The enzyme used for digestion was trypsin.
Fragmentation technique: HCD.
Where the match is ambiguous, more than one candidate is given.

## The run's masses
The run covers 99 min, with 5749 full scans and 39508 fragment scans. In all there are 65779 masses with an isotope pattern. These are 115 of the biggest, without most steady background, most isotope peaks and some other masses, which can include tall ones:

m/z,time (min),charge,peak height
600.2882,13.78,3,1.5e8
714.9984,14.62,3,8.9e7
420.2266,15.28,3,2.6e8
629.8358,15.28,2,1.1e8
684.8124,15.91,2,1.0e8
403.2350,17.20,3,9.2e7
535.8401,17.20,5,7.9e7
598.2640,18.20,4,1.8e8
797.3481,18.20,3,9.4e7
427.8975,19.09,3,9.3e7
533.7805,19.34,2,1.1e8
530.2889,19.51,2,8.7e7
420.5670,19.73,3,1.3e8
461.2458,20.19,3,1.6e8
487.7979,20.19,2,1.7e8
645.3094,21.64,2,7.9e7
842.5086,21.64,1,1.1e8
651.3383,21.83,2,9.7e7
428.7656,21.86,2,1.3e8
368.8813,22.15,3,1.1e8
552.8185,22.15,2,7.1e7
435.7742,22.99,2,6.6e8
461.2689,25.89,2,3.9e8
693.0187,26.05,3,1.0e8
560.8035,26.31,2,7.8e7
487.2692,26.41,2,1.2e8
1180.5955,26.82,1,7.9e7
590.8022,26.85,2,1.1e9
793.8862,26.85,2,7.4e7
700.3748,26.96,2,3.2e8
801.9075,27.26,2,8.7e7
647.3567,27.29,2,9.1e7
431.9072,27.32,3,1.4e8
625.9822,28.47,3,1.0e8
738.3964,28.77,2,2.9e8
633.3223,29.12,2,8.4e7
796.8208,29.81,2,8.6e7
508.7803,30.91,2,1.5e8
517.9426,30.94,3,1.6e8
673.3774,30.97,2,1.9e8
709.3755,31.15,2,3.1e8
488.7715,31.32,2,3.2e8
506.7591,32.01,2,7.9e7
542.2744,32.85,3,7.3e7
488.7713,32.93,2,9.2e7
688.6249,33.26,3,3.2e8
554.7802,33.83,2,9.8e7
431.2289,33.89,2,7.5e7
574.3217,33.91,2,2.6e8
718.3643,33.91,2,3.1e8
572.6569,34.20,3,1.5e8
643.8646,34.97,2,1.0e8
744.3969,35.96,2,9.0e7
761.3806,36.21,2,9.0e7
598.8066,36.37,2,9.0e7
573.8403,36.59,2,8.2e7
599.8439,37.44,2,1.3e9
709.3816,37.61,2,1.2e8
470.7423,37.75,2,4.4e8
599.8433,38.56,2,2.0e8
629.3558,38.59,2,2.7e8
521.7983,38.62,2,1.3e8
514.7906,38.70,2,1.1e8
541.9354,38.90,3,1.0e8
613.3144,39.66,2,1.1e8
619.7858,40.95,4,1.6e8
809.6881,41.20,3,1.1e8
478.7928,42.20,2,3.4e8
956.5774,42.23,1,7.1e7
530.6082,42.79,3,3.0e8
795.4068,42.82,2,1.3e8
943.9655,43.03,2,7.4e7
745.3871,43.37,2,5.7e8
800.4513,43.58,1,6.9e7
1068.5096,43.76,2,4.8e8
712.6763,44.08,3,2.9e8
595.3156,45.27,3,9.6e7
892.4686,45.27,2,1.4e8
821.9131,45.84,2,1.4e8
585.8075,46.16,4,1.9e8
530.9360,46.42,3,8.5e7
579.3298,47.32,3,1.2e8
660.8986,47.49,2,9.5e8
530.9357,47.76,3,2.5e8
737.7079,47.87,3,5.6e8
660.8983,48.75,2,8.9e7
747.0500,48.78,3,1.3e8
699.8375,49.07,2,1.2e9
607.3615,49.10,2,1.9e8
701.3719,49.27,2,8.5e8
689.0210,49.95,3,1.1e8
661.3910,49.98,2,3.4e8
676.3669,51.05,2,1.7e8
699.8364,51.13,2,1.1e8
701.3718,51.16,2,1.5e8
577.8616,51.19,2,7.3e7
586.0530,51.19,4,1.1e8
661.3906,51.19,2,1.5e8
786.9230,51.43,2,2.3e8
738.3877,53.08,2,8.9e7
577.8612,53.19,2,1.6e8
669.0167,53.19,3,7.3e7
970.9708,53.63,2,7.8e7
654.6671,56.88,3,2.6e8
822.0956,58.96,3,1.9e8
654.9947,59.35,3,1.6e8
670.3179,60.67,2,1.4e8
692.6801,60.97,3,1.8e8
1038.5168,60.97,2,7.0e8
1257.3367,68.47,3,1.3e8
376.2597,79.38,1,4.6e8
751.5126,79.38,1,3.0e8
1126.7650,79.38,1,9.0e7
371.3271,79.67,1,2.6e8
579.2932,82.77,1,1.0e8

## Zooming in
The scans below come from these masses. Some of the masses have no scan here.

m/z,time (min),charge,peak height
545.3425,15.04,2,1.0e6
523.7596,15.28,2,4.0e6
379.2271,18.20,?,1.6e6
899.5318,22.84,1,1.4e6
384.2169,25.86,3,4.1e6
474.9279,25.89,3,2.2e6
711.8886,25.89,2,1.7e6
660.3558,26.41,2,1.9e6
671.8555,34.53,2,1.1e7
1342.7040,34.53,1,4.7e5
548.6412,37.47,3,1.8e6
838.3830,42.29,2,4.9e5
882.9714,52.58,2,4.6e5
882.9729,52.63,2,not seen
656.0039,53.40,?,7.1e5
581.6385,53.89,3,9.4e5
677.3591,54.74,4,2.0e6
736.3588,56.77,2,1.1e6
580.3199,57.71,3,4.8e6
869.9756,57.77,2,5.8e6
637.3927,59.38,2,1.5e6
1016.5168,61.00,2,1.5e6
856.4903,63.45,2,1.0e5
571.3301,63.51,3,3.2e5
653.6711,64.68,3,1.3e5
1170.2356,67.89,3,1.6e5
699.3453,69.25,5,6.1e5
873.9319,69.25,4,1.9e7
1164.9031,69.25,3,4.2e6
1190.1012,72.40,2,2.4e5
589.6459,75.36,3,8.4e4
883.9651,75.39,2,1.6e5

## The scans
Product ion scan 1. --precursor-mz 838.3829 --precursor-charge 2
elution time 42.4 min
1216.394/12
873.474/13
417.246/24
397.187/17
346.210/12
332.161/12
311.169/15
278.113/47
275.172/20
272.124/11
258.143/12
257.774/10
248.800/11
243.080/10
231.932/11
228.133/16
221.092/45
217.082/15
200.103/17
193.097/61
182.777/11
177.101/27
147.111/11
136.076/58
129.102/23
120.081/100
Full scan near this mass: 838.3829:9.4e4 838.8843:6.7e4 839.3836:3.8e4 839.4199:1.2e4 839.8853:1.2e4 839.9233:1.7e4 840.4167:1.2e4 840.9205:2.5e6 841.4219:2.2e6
Candidate peptides:
1. GYGFVQFDSEEAAQK (highly likely)
Assignments: 147.111 (y1) | 275.172 (y2) | 346.210 (y3) | 417.246 (y4) | 221.092 (b2) | 278.113 (b3) | 129.102 (y1-H2O) | 258.143 (y2-NH3) | 193.097 (a2) | 200.103 (internal AQ) | 217.082 (internal SE) | 228.133 (internal VQ) | 272.124 (internal EAA) | 120.081 (imm(F)) | 136.076 (imm(Y))

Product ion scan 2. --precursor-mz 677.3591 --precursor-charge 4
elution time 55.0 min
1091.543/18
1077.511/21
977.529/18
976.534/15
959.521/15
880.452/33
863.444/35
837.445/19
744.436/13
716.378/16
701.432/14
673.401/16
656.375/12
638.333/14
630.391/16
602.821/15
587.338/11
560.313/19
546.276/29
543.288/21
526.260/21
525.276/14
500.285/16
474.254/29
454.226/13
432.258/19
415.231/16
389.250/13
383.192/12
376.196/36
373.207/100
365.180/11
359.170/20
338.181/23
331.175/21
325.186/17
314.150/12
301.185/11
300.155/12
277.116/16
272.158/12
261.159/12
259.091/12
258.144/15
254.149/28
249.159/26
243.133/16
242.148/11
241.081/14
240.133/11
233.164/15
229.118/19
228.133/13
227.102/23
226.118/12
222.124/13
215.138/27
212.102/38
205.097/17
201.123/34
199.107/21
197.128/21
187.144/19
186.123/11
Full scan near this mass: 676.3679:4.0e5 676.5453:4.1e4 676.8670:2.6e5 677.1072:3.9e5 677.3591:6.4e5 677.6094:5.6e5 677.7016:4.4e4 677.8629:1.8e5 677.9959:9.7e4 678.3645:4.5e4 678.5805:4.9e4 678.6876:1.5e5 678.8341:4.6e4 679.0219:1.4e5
Candidate peptides: none found

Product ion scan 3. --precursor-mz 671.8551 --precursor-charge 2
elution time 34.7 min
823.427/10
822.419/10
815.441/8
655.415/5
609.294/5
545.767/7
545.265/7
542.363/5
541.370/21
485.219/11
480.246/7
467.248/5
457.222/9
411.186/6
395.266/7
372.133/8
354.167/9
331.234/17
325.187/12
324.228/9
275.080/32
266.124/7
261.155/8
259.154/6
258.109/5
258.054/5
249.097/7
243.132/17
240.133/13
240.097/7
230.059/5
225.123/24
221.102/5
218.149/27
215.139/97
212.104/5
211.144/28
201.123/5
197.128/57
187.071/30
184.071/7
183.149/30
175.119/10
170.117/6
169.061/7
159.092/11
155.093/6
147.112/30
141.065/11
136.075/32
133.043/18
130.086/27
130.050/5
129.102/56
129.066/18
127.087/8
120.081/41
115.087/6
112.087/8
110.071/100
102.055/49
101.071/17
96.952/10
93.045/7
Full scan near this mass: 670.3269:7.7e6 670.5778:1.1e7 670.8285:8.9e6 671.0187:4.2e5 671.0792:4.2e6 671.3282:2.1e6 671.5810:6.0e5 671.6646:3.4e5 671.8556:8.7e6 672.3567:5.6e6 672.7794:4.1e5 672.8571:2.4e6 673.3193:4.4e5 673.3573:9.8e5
Candidate peptides:
1. ELEGVC[Carbamidomethyl]NPIIAK (almost certain)
Assignments: 147.112 (y1) | 218.149 (y2) | 331.234 (y3) | 541.370 (y5) | 655.415 (y6) | 815.441 (y7) | 243.132 (b2) | 129.102 (y1-H2O) | 130.086 (y1-NH3) | 201.123 (y2-NH3) | 225.123 (b2-H2O) | 354.167 (b3-H2O) | 411.186 (b4-H2O) | 102.055 (a1) | 215.139 (a2) | 324.228 (internal PII) | 325.187 (internal NPI) | 372.133 (internal C[Carbamidomethyl]NP) | 395.266 (internal PIIA) | 485.219 (internal C[Carbamidomethyl]NPI) | 133.043 (imm(C(cam)))

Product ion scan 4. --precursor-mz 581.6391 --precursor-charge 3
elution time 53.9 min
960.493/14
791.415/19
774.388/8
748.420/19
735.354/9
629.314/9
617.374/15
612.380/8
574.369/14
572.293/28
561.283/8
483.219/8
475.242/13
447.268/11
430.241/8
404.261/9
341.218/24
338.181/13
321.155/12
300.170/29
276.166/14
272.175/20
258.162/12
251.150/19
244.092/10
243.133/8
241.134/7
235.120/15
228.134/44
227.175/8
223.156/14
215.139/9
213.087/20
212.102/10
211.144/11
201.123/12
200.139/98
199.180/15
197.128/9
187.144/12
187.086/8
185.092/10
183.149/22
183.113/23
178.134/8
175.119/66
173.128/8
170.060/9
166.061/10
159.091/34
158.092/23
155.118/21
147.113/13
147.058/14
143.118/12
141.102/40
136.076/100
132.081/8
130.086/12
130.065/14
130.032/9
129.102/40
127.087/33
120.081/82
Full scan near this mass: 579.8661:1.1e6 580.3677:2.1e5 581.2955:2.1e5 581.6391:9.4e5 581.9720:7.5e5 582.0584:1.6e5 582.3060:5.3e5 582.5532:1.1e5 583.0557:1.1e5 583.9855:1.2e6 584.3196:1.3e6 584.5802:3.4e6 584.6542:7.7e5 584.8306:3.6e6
Candidate peptides: unassigned

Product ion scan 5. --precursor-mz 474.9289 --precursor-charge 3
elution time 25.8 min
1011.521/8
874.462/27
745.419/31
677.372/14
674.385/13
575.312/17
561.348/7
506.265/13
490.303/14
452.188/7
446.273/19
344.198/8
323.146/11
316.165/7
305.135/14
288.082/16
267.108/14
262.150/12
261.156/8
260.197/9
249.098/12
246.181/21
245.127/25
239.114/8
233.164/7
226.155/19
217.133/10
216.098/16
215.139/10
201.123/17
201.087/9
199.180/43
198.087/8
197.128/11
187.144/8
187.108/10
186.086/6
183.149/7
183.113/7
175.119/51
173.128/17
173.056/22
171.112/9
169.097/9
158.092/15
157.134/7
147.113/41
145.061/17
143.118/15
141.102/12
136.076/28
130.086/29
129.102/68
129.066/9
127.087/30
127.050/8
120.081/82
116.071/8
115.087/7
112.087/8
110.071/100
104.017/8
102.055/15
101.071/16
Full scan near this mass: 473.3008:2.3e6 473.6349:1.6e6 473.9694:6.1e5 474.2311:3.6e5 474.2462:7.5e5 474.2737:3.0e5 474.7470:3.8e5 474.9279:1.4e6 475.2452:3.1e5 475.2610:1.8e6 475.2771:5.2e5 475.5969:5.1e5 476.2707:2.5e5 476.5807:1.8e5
Candidate peptides:
1. IIGQHEAVEAISR (almost certain)
Assignments: 175.119 (y1) | 262.150 (y2) | 446.273 (y4) | 575.312 (y5) | 674.385 (y6) | 745.419 (y7) | 874.462 (y8) | 1011.521 (y9) | 506.265 (y9^2+) | 158.092 (y1-NH3) | 245.127 (y2-NH3) | 199.180 (a2) | 323.146 (internal GQH) | 452.188 (internal GQHE) | 101.071 (imm(Q)) | 102.055 (imm(E)) | 110.071 (imm(H)) | 112.087 (imm(R-NH3))

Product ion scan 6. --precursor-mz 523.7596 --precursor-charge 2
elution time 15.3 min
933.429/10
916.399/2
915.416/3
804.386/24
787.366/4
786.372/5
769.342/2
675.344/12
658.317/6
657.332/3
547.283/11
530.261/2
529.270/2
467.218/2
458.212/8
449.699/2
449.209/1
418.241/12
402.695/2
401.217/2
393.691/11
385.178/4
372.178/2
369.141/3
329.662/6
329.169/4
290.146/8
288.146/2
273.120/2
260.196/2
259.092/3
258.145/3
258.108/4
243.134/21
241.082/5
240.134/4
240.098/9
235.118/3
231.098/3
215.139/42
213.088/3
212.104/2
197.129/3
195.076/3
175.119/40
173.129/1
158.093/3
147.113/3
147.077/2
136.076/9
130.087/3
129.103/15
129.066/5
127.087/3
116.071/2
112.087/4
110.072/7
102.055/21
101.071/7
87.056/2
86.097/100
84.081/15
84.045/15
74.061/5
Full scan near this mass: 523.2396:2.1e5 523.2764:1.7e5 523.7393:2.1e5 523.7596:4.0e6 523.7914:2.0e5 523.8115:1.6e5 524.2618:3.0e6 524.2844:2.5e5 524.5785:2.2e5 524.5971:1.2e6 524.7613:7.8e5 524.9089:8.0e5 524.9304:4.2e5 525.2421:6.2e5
Candidate peptides:
1. LEEQEKDR (almost certain)
Assignments: 175.119 (y1) | 290.146 (y2) | 418.241 (y3) | 547.283 (y4) | 675.344 (y5) | 804.386 (y6) | 402.695 (y6^2+) | 933.429 (y7) | 467.218 (y7^2+) | 243.134 (b2) | 372.178 (b3) | 158.093 (y1-NH3) | 273.120 (y2-NH3) | 401.217 (y3-NH3) | 529.270 (y4-H2O) | 530.261 (y4-NH3) | 657.332 (y5-H2O) | 658.317 (y5-NH3) | 329.169 (y5-H2O^2+) | 329.662 (y5-NH3^2+) | 786.372 (y6-H2O) | 787.366 (y6-NH3) | 393.691 (y6-H2O^2+) | 915.416 (y7-H2O) | 916.399 (y7-NH3) | 458.212 (y7-H2O^2+) | 215.139 (a2) | 231.098 (internal EE-CO) | 240.098 (internal EQ-H2O) | 240.134 (internal EK-H2O) | 241.082 (internal EE-H2O) | 258.108 (internal EQ) | 258.145 (internal EK) | 259.092 (internal EE) | 84.045 (imm(E-H2O)) | 84.081 (imm(K-NH3)) | 86.097 (imm(L/I)) | 101.071 (imm(Q)) | 102.055 (imm(E)) | 112.087 (imm(R-NH3))

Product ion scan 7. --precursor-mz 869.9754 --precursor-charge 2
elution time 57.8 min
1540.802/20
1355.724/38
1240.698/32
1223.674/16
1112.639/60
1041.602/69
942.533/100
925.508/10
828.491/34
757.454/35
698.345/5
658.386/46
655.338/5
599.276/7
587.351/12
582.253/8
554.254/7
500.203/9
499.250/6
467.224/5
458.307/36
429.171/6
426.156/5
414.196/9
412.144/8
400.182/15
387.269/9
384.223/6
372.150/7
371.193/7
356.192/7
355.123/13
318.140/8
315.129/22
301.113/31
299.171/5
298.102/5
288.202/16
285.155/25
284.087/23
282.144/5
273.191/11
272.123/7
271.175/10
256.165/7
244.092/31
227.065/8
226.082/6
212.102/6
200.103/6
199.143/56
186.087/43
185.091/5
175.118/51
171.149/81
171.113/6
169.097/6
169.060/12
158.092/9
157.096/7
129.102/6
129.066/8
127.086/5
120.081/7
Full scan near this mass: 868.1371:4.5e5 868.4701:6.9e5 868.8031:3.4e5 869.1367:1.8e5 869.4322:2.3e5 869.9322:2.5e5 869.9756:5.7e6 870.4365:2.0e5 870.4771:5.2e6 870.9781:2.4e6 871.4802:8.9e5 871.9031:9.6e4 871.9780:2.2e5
Candidate peptides:
1. VVGQDQAVNAVAEAVLR (almost certain)
Assignments: 175.118 (y1) | 288.202 (y2) | 387.269 (y3) | 458.307 (y4) | 587.351 (y5) | 658.386 (y6) | 757.454 (y7) | 828.491 (y8) | 942.533 (y9) | 1041.602 (y10) | 1112.639 (y11) | 1240.698 (y12) | 1355.724 (y13) | 1540.802 (y15) | 199.143 (b2) | 256.165 (b3) | 384.223 (b4) | 499.250 (b5) | 698.345 (b7) | 158.092 (y1-NH3) | 271.175 (y2-NH3) | 925.508 (y9-NH3) | 1223.674 (y12-NH3) | 171.149 (a2) | 129.102 (internal VG-CO) | 157.096 (internal VG) | 171.113 (internal AV) | 186.087 (internal GQ) | 200.103 (internal QA) | 244.092 (internal QD) | 272.123 (internal AEA) | 285.155 (internal VGQ) | 299.171 (internal QAV) | 301.113 (internal GQD) | 315.129 (internal DQA) | 356.192 (internal AVNA) | 371.193 (internal AVAE) | 372.150 (internal QDQ) | 400.182 (internal VGQD) | 414.196 (internal DQAV) | 429.171 (internal GQDQ)

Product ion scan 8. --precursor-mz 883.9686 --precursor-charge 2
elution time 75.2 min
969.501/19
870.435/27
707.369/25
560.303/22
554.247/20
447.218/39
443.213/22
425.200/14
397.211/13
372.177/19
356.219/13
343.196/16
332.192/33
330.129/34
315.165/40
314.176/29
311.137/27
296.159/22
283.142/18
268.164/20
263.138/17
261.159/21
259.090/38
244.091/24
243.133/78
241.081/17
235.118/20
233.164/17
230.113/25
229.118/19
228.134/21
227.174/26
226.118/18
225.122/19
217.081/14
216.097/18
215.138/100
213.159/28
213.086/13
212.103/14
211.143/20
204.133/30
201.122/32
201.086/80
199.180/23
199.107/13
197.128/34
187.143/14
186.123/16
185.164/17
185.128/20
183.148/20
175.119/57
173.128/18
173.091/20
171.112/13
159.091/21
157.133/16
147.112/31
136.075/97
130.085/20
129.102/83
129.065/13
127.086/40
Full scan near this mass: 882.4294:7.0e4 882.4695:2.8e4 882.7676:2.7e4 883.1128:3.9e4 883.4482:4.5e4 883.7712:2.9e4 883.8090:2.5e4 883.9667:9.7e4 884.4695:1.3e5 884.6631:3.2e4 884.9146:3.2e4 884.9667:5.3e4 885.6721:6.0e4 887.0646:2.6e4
Candidate peptides:
1. ELAEELLVYFIDQGK (almost certain)
Assignments: 147.112 (y1) | 204.133 (y2) | 332.192 (y3) | 447.218 (y4) | 560.303 (y5) | 707.369 (y6) | 870.435 (y7) | 969.501 (y8) | 243.133 (b2) | 443.213 (b4) | 129.102 (y1-H2O) | 130.085 (y1-NH3) | 186.123 (y2-H2O) | 315.165 (y3-NH3) | 225.122 (b2-H2O) | 296.159 (b3-H2O) | 425.200 (b4-H2O) | 554.247 (b5-H2O) | 215.138 (a2) | 330.129 (internal AEE) | 356.219 (internal ELL) | 372.177 (internal EEL) | 136.075 (imm(Y))

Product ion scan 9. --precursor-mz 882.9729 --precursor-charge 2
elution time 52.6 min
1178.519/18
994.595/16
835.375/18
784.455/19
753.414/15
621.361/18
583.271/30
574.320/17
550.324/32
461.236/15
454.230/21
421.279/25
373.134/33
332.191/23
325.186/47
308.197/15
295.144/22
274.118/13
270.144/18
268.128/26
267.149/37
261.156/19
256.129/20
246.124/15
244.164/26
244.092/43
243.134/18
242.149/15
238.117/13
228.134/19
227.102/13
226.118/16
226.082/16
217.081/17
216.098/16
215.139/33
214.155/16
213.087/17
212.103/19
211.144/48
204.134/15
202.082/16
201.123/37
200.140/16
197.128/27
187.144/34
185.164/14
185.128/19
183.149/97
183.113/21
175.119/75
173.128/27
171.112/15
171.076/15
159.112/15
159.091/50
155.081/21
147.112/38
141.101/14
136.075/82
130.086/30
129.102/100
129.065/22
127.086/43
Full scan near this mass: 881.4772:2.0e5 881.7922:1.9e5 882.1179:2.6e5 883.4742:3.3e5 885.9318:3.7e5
Candidate peptides:
1. STPINEEIPPLLEAGGK (highly likely)
Assignments: 147.112 (y1) | 204.134 (y2) | 261.156 (y3) | 332.191 (y4) | 461.236 (y5) | 574.320 (y6) | 784.455 (y8) | 994.595 (y10) | 129.102 (y1-H2O) | 130.086 (y1-NH3) | 171.076 (b2-H2O) | 268.128 (b3-H2O)

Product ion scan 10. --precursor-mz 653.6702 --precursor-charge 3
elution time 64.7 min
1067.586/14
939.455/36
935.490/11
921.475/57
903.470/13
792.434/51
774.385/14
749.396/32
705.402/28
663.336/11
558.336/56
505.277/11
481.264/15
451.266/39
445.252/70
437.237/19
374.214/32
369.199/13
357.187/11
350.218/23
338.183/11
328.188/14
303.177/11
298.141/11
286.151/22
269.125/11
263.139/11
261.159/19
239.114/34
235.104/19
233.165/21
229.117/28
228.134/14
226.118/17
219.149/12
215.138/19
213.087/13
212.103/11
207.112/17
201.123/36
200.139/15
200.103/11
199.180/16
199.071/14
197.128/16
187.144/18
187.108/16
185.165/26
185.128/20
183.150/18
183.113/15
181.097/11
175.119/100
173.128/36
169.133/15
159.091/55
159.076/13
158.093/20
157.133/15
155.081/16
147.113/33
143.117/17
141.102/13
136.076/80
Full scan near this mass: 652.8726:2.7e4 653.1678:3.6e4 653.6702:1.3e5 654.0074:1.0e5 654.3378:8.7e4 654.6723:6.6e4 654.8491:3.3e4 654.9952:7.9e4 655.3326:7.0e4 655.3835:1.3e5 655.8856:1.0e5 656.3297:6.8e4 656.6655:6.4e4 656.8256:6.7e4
Candidate peptides:
1. IVHTPDEFVESFLAAQR (almost certain)
Assignments: 175.119 (y1) | 303.177 (y2) | 374.214 (y3) | 445.252 (y4) | 558.336 (y5) | 705.402 (y6) | 792.434 (y7) | 921.475 (y8) | 350.218 (b3) | 451.266 (b4) | 939.455 (b8) | 158.093 (y1-NH3) | 286.151 (y2-NH3) | 357.187 (y3-NH3) | 903.470 (y8-H2O) | 185.165 (a2) | 157.133 (internal LA-CO) | 185.128 (internal LA) | 200.103 (internal AQ) | 201.123 (internal VE-CO) | 213.087 (internal PD) | 229.117 (internal VE) | 233.165 (internal FL-CO) | 239.114 (internal HT) | 261.159 (internal FL) | 338.183 (internal VHT)

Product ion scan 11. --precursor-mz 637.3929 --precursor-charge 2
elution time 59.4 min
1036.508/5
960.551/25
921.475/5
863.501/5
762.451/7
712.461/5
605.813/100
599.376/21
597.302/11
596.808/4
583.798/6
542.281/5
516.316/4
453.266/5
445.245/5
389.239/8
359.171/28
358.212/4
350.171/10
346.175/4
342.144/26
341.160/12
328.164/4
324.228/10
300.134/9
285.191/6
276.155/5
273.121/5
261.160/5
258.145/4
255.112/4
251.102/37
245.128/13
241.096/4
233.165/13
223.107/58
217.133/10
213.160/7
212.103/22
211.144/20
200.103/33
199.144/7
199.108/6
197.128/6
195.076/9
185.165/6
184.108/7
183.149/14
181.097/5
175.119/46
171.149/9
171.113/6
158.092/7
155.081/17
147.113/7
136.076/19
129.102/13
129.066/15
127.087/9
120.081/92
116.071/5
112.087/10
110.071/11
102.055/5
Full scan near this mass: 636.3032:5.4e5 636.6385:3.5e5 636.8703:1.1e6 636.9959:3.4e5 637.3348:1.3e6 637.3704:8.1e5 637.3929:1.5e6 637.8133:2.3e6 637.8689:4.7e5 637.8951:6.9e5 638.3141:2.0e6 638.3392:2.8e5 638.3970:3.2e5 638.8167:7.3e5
Candidate peptides:
1. SYVVIIPIIEK (almost certain)
Assignments: 147.113 (y1) | 276.155 (y2) | 389.239 (y3) | 599.376 (y5) | 712.461 (y6) | 251.102 (b2) | 350.171 (b3) | 129.102 (y1-H2O) | 258.145 (y2-H2O) | 223.107 (a2) | 102.055 (imm(E)) | 136.076 (imm(Y))
Another precursor seems to contribute: AGALPTFVLLDR/2 at m/z 636.87, with 129.066 (b2) | 175.119 (y1) | 200.103 (b3) | 516.316 (y4) | 762.451 (y6) | 863.501 (y7) | 960.551 (y8)

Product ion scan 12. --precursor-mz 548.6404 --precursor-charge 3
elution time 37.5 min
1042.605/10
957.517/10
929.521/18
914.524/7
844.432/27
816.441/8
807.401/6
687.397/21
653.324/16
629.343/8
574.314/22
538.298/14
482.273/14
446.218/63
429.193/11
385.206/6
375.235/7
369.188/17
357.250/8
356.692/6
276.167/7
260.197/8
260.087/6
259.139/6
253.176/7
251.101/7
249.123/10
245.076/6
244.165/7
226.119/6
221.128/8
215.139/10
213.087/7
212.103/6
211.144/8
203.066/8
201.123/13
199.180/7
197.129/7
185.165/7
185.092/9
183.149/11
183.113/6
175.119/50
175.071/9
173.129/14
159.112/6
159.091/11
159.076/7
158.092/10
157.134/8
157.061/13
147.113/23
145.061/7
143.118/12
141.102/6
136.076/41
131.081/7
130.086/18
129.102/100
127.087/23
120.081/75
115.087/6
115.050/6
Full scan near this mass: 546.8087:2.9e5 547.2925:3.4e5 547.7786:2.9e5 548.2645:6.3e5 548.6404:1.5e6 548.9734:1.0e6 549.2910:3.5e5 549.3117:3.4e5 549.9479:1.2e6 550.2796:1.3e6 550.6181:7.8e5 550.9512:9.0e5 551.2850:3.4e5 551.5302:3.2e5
Candidate peptides:
1. RPDLFTGGLLKPC[Propionamide]R (more likely than not)
Assignments: 175.119 (y1) | 446.218 (y3) | 574.314 (y4) | 687.397 (y5) | 914.524 (y8) | 369.188 (b3) | 482.273 (b4) | 629.343 (b5) | 844.432 (b8) | 957.517 (b9) | 158.092 (y1-NH3) | 429.193 (y3-NH3) | 356.692 (b6-H2O^2+) | 385.206 (b7-H2O^2+) | 816.441 (a8) | 929.521 (a9) | 120.081 (imm(F))

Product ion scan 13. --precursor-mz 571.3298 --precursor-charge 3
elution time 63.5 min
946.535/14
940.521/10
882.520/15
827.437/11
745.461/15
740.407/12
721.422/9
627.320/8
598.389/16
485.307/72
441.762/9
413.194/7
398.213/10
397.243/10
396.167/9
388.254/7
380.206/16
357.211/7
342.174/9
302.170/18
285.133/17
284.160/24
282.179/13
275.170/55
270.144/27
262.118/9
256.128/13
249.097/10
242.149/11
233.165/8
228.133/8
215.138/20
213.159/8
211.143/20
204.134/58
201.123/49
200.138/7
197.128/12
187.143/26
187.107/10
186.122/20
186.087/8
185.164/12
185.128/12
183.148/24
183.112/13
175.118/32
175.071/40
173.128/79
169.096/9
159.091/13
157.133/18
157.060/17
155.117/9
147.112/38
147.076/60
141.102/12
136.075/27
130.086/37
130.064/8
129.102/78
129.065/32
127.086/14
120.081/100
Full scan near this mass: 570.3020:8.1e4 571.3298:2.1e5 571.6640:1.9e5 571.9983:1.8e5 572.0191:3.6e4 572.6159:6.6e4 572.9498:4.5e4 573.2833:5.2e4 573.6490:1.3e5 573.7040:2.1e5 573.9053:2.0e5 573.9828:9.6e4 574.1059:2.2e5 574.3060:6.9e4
Candidate peptides:
1. SSLSLTLQHFLPLAGK (highly likely)
2. SSLSLTLQHFIPLAGK (less likely)
These differ only by I and L, which have the same mass.
Assignments for the first candidate: 147.112 (y1) | 204.134 (y2) | 275.170 (y3) | 388.254 (y4) | 485.307 (y5) | 598.389 (y6) | 745.461 (y7) | 882.520 (y8) | 441.762 (y8^2+) | 175.071 (b2) | 129.102 (y1-H2O) | 130.086 (y1-NH3) | 186.122 (y2-H2O) | 187.107 (y2-NH3) | 157.060 (b2-H2O) | 270.144 (b3-H2O) | 147.076 (a2) | 129.065 (internal AG) | 157.133 (internal LA-CO) | 173.128 (internal SL-CO) | 183.112 (internal SL-H2O) | 183.148 (internal LP-CO) | 185.128 (internal LA) | 187.143 (internal LT-CO) | 197.128 (internal LT-H2O) | 201.123 (internal SL) | 211.143 (internal LP) | 215.138 (internal LT) | 242.149 (internal LQ) | 282.179 (internal PLA) | 284.160 (internal SLT-H2O) | 285.133 (internal HF) | 302.170 (internal SLT) | 413.194 (internal QHF) | 120.081 (imm(F))

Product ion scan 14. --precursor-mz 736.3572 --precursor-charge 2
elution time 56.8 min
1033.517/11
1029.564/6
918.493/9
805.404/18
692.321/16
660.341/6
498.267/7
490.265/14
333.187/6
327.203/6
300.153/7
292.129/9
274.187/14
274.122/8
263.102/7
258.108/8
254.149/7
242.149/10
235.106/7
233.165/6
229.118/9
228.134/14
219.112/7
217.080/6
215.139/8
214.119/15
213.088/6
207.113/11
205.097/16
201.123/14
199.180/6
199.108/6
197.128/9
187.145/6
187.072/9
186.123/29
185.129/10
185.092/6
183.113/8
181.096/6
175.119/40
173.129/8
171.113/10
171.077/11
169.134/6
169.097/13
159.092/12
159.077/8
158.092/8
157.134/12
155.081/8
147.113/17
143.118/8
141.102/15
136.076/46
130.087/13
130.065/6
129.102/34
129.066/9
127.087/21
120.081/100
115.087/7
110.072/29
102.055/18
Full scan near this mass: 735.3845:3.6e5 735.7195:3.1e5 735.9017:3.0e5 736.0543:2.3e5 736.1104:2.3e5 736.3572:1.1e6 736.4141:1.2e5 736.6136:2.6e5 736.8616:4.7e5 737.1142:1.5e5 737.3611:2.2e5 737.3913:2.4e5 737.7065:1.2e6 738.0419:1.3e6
Candidate peptides:
1. FGSFDILSDSEVR (almost certain)
Assignments: 175.119 (y1) | 274.187 (y2) | 490.265 (y4) | 692.321 (y6) | 805.404 (y7) | 918.493 (y8) | 1033.517 (y9) | 205.097 (b2) | 292.129 (b3) | 158.092 (y1-NH3) | 274.122 (b3-H2O) | 102.055 (imm(E)) | 120.081 (imm(F))

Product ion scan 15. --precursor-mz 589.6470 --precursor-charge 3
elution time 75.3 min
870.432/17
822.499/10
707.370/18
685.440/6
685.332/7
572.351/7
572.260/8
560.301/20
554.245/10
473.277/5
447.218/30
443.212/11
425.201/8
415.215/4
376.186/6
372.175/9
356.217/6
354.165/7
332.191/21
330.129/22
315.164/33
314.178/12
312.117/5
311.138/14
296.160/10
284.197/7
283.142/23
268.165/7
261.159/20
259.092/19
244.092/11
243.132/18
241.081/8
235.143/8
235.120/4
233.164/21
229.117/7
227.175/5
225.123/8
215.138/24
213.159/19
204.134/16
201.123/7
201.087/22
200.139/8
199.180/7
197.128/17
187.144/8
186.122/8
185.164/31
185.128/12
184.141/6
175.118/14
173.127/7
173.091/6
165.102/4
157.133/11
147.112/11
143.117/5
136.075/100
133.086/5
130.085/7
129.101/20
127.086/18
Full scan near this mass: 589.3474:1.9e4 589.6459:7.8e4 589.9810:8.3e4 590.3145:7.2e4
Same neutral mass as scan 8, in a different charge state and at about the same time. Shared peaks include that scan's b4, y1, y2, y3, y4, y5, y6 and y7.
Candidate peptides:
1. ELAEELLVYFIDQGK (almost certain)
Assignments: 147.112 (y1) | 204.134 (y2) | 332.191 (y3) | 447.218 (y4) | 560.301 (y5) | 707.370 (y6) | 870.432 (y7) | 243.132 (b2) | 443.212 (b4) | 685.332 (b6) | 129.101 (y1-H2O) | 130.085 (y1-NH3) | 186.122 (y2-H2O) | 315.164 (y3-NH3) | 225.123 (b2-H2O) | 296.160 (b3-H2O) | 425.201 (b4-H2O) | 554.245 (b5-H2O) | 215.138 (a2) | 415.215 (a4) | 157.133 (internal LA-CO) | 173.091 (internal AE-CO) | 185.128 (internal LA) | 185.164 (internal LV-CO) | 199.180 (internal LL-CO) | 201.087 (internal AE) | 201.123 (internal ID-CO) | 213.159 (internal LV) | 227.175 (internal LL) | 229.117 (internal ID) | 233.164 (internal FI-CO) | 241.081 (internal EE-H2O) | 244.092 (internal DQ) | 259.092 (internal EE) | 261.159 (internal FI) | 283.142 (internal YF-CO) | 311.138 (internal YF) | 312.117 (internal AEE-H2O) | 330.129 (internal AEE) | 354.165 (internal EEL-H2O) | 356.217 (internal ELL) | 372.175 (internal EEL) | 376.186 (internal FID) | 136.075 (imm(Y))

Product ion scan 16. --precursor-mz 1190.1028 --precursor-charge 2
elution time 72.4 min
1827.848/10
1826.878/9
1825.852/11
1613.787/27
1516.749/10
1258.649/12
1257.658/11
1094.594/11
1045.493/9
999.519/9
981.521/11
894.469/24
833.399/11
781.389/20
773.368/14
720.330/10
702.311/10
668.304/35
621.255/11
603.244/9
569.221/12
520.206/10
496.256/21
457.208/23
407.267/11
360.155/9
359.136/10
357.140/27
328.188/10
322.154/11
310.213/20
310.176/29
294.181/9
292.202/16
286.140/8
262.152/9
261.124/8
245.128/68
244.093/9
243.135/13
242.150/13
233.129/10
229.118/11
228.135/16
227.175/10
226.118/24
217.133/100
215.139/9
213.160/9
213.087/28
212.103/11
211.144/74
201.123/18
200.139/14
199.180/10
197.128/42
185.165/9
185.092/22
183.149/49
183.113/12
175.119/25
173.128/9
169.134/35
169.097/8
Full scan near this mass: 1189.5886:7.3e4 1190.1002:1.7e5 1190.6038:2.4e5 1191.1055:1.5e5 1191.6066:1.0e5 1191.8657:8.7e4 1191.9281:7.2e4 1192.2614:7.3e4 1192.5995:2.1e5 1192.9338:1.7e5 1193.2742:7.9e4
Candidate peptides:
1. IPVPFPDPSGDYTVLIGDWYK (almost certain)
Assignments: 310.176 (y2) | 496.256 (y3) | 668.304 (y5) | 781.389 (y6) | 894.469 (y7) | 1094.594 (y9) | 1257.658 (y10) | 1516.749 (y13) | 1613.787 (y14) | 1825.852 (y16) | 211.144 (b2) | 310.213 (b3) | 407.267 (b4) | 292.202 (b3-H2O) | 183.149 (a2) | 286.140 (internal IGD) | 294.181 (internal PVP) | 357.140 (internal DPSG) | 359.136 (internal GDW) | 360.155 (internal FPD) | 457.208 (internal PFPD) | 520.206 (internal PSGDY) | 569.221 (internal PDPSGD) | 621.255 (internal PSGDYT)

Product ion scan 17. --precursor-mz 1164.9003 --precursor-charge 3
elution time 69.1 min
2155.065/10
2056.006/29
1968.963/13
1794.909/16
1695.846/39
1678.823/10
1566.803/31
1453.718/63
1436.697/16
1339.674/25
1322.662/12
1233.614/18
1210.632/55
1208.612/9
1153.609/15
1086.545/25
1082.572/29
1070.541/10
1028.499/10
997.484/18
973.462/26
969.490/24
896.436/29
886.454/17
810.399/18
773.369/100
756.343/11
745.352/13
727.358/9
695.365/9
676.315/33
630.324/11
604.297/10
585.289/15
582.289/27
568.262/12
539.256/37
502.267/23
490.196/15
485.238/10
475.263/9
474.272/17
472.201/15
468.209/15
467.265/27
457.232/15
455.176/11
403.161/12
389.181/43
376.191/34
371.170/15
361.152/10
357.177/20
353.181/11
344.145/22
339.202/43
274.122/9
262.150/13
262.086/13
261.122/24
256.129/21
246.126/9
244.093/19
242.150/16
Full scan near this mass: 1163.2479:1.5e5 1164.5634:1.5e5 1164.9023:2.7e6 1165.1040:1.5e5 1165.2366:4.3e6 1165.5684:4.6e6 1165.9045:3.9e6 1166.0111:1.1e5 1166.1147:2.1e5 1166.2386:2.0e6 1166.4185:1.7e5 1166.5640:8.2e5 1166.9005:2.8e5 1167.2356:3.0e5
Candidate peptides:
1. YPQLQDLDLFVSC[Carbamidomethyl]VEINEGALMLPHYNSRA (highly likely)
Assignments: 261.122 (b2) | 389.181 (b3) | 502.267 (b4) | 630.324 (b5) | 745.352 (b6) | 973.462 (b8) | 1086.545 (b9) | 1233.614 (b10) | 1678.823 (b14) | 1028.499 (y18-H2O^2+) | 371.170 (b3-H2O) | 485.238 (b4-NH3) | 474.272 (a4)

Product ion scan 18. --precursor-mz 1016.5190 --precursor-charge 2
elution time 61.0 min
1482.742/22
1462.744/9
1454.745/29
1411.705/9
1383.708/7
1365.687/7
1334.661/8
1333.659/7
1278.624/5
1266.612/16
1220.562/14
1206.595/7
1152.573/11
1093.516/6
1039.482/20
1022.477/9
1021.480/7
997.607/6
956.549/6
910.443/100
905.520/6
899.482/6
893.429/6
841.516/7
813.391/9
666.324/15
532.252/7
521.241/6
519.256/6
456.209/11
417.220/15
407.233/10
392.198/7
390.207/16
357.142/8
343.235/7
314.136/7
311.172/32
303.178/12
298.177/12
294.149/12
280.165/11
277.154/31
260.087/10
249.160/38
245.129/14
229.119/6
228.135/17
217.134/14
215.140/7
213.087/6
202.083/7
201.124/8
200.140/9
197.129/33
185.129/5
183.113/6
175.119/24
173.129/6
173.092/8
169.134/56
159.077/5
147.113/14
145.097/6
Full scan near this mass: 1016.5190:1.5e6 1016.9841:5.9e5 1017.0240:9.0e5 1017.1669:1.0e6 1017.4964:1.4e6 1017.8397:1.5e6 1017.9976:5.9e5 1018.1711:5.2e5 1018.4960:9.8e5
Candidate peptides:
1. SGDPVTADDLGVGGALTVLM[Oxidation]K (highly likely)
Assignments: 147.113 (y1) | 294.149 (y2) | 407.233 (y3) | 905.520 (y9) | 260.087 (b3) | 357.142 (b4) | 456.209 (b5) | 343.235 (y3-CH4SO) | 390.207 (y3-NH3) | 841.516 (y9-CH4SO) | 997.607 (y11-CH4SO)

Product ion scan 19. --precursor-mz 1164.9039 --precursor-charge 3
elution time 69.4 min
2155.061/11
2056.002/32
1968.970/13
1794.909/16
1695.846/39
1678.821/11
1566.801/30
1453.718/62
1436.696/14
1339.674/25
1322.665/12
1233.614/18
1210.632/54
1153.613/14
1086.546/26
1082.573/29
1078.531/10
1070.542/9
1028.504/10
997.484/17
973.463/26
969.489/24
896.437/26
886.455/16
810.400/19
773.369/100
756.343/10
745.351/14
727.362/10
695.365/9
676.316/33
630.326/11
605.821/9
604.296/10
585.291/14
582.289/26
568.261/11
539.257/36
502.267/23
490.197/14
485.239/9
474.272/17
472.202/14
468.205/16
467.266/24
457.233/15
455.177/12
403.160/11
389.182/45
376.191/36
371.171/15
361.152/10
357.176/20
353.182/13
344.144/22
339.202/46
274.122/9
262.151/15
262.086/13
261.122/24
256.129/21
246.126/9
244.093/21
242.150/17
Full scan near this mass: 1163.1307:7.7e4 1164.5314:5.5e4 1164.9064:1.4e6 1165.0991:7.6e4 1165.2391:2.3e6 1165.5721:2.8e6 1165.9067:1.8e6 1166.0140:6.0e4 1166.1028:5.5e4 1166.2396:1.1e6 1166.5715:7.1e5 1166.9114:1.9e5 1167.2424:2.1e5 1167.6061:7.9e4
Same precursor as scan 17 and at about the same time. Shared peaks include scan 17's b3, b4, b5, b6, b8, b9, b10 and b14.
Candidate peptides:
1. YPQLQDLDLFVSC[Carbamidomethyl]VEINEGALMLPHYNSRA (highly likely)
Assignments: 261.122 (b2) | 389.182 (b3) | 502.267 (b4) | 630.326 (b5) | 745.351 (b6) | 973.463 (b8) | 1086.546 (b9) | 1233.614 (b10) | 1678.821 (b14) | 371.171 (b3-H2O) | 485.239 (b4-NH3) | 474.272 (a4)

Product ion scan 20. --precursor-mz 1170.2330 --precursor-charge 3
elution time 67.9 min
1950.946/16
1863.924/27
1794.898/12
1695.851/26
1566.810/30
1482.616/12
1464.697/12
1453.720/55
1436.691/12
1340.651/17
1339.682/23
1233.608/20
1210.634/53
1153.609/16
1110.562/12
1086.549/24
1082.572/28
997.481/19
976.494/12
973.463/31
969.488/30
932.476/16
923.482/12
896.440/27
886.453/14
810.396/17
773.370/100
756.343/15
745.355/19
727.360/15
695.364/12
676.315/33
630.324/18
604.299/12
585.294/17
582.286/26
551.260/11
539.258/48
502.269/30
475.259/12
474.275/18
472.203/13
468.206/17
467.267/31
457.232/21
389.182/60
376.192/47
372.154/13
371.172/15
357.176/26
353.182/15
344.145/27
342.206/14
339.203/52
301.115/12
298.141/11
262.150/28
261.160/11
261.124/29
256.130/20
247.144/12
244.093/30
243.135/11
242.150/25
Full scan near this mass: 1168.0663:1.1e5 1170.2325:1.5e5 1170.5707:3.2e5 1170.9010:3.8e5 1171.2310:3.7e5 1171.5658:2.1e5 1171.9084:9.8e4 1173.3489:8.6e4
Against scan 19, the neutral mass is about 15.99 Da heavier. The peaks in common include that scan's b2, b3, b4, b5, b6, b8, b9 and b10.
Candidate peptides:
1. YPQLQDLDLFVSC[Carbamidomethyl]VEINEGALM[Oxidation]LPHYNSRA (highly likely)
Assignments: 261.124 (b2) | 389.182 (b3) | 502.269 (b4) | 630.324 (b5) | 745.355 (b6) | 973.463 (b8) | 1086.549 (b9) | 1233.608 (b10) | 1153.609 (y10-CH4SO) | 371.172 (b3-H2O) | 372.154 (b3-NH3) | 474.275 (a4)

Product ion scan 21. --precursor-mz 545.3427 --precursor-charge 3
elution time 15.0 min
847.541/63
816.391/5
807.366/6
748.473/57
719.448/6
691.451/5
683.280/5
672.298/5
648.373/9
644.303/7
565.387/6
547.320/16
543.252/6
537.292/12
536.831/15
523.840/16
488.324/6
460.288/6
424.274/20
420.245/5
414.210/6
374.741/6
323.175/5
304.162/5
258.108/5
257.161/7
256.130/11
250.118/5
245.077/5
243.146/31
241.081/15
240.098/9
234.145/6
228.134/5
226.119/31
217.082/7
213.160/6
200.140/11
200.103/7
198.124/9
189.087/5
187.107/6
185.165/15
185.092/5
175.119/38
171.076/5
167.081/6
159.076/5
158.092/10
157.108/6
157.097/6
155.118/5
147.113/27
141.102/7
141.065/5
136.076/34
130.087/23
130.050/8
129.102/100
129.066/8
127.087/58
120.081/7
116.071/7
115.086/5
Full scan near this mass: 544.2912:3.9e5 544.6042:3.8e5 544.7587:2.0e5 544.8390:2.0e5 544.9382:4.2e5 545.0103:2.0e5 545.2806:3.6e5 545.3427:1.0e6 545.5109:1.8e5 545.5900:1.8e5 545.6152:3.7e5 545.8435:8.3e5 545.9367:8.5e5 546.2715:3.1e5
Candidate peptides: unassigned

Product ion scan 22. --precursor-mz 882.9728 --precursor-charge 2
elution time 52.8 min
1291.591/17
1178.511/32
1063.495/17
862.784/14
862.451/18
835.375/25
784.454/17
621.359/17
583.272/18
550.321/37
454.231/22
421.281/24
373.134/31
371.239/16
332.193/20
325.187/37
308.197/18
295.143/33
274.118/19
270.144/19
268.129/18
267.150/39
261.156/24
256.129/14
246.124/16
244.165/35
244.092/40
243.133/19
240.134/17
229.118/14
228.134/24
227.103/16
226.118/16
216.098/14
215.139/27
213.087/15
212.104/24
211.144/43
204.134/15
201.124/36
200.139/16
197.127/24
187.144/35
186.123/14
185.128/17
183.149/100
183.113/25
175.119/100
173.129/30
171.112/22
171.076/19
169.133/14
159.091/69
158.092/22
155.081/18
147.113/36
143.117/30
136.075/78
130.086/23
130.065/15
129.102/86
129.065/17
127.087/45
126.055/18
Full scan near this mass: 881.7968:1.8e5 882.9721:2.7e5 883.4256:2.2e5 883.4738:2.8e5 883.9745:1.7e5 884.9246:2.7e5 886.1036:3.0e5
Same precursor as scan 9 and at about the same time. Recurring here: scan 9's y1, y2, y3, y4 and y8.
Candidate peptides:
1. STPINEEIPPLLEAGGK (highly likely)
Assignments: 147.113 (y1) | 204.134 (y2) | 261.156 (y3) | 332.193 (y4) | 784.454 (y8) | 129.102 (y1-H2O) | 130.086 (y1-NH3) | 186.123 (y2-H2O) | 171.076 (b2-H2O) | 268.129 (b3-H2O)

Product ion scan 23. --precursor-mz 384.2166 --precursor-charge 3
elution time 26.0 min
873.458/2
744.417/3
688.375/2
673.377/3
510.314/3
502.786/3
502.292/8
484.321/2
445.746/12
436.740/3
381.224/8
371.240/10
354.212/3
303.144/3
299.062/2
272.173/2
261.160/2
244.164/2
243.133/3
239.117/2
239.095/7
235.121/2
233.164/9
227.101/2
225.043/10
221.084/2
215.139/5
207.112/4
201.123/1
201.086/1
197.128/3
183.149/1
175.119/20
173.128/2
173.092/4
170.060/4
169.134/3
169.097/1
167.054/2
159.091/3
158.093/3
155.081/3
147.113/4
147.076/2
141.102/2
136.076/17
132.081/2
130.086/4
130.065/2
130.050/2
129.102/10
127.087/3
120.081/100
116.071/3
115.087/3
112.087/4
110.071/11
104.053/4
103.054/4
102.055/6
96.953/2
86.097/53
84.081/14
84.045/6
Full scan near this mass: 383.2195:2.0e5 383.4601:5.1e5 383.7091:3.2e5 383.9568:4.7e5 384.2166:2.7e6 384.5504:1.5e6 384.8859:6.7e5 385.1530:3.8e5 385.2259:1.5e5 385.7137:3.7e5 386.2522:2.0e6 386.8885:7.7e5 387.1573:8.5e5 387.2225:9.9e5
Candidate peptides:
1. FLEAYRPVR (almost certain)
Assignments: 175.119 (y1) | 371.240 (y3) | 381.224 (y6^2+) | 445.746 (y7^2+) | 502.292 (y8^2+) | 261.160 (b2) | 158.093 (y1-NH3) | 354.212 (y3-NH3) | 510.314 (y4-NH3) | 673.377 (y5-NH3) | 744.417 (y6-NH3) | 873.458 (y7-NH3) | 436.740 (y7-H2O^2+) | 233.164 (a2) | 169.134 (internal PV-CO) | 173.092 (internal EA-CO) | 197.128 (internal PV) | 201.086 (internal EA) | 215.139 (internal LE-CO) | 243.133 (internal LE) | 84.045 (imm(E-H2O)) | 86.097 (imm(L/I)) | 102.055 (imm(E)) | 112.087 (imm(R-NH3)) | 120.081 (imm(F)) | 136.076 (imm(Y))

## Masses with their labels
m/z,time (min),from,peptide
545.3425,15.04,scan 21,unlabelled
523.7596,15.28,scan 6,LEEQEKDR
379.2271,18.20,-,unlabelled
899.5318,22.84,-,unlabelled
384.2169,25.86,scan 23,FLEAYRPVR
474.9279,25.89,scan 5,IIGQHEAVEAISR
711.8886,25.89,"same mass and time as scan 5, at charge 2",IIGQHEAVEAISR
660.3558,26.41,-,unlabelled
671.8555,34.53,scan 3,ELEGVC[Carbamidomethyl]NPIIAK
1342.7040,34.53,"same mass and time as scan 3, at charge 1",ELEGVC[Carbamidomethyl]NPIIAK
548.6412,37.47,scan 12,RPDLFTGGLLKPC[Propionamide]R (uncertain)
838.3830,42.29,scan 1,GYGFVQFDSEEAAQK
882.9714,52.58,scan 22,STPINEEIPPLLEAGGK
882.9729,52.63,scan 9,STPINEEIPPLLEAGGK
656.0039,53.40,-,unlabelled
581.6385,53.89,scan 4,unlabelled
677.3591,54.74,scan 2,unlabelled
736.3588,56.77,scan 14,FGSFDILSDSEVR
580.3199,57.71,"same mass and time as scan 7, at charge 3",VVGQDQAVNAVAEAVLR
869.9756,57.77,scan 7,VVGQDQAVNAVAEAVLR
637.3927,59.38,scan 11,SYVVIIPIIEK
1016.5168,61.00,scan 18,SGDPVTADDLGVGGALTVLM[Oxidation]K
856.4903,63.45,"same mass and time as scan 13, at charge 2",SSLSLTLQHFLPLAGK
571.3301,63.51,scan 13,SSLSLTLQHFLPLAGK
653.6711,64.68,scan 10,IVHTPDEFVESFLAAQR
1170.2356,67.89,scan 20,YPQLQDLDLFVSC[Carbamidomethyl]VEINEGALM[Oxidation]LPHYNSRA
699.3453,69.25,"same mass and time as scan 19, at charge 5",YPQLQDLDLFVSC[Carbamidomethyl]VEINEGALMLPHYNSRA
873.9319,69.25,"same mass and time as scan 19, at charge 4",YPQLQDLDLFVSC[Carbamidomethyl]VEINEGALMLPHYNSRA
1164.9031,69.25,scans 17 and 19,YPQLQDLDLFVSC[Carbamidomethyl]VEINEGALMLPHYNSRA
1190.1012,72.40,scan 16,IPVPFPDPSGDYTVLIGDWYK
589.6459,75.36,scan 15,ELAEELLVYFIDQGK
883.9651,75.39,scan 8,ELAEELLVYFIDQGK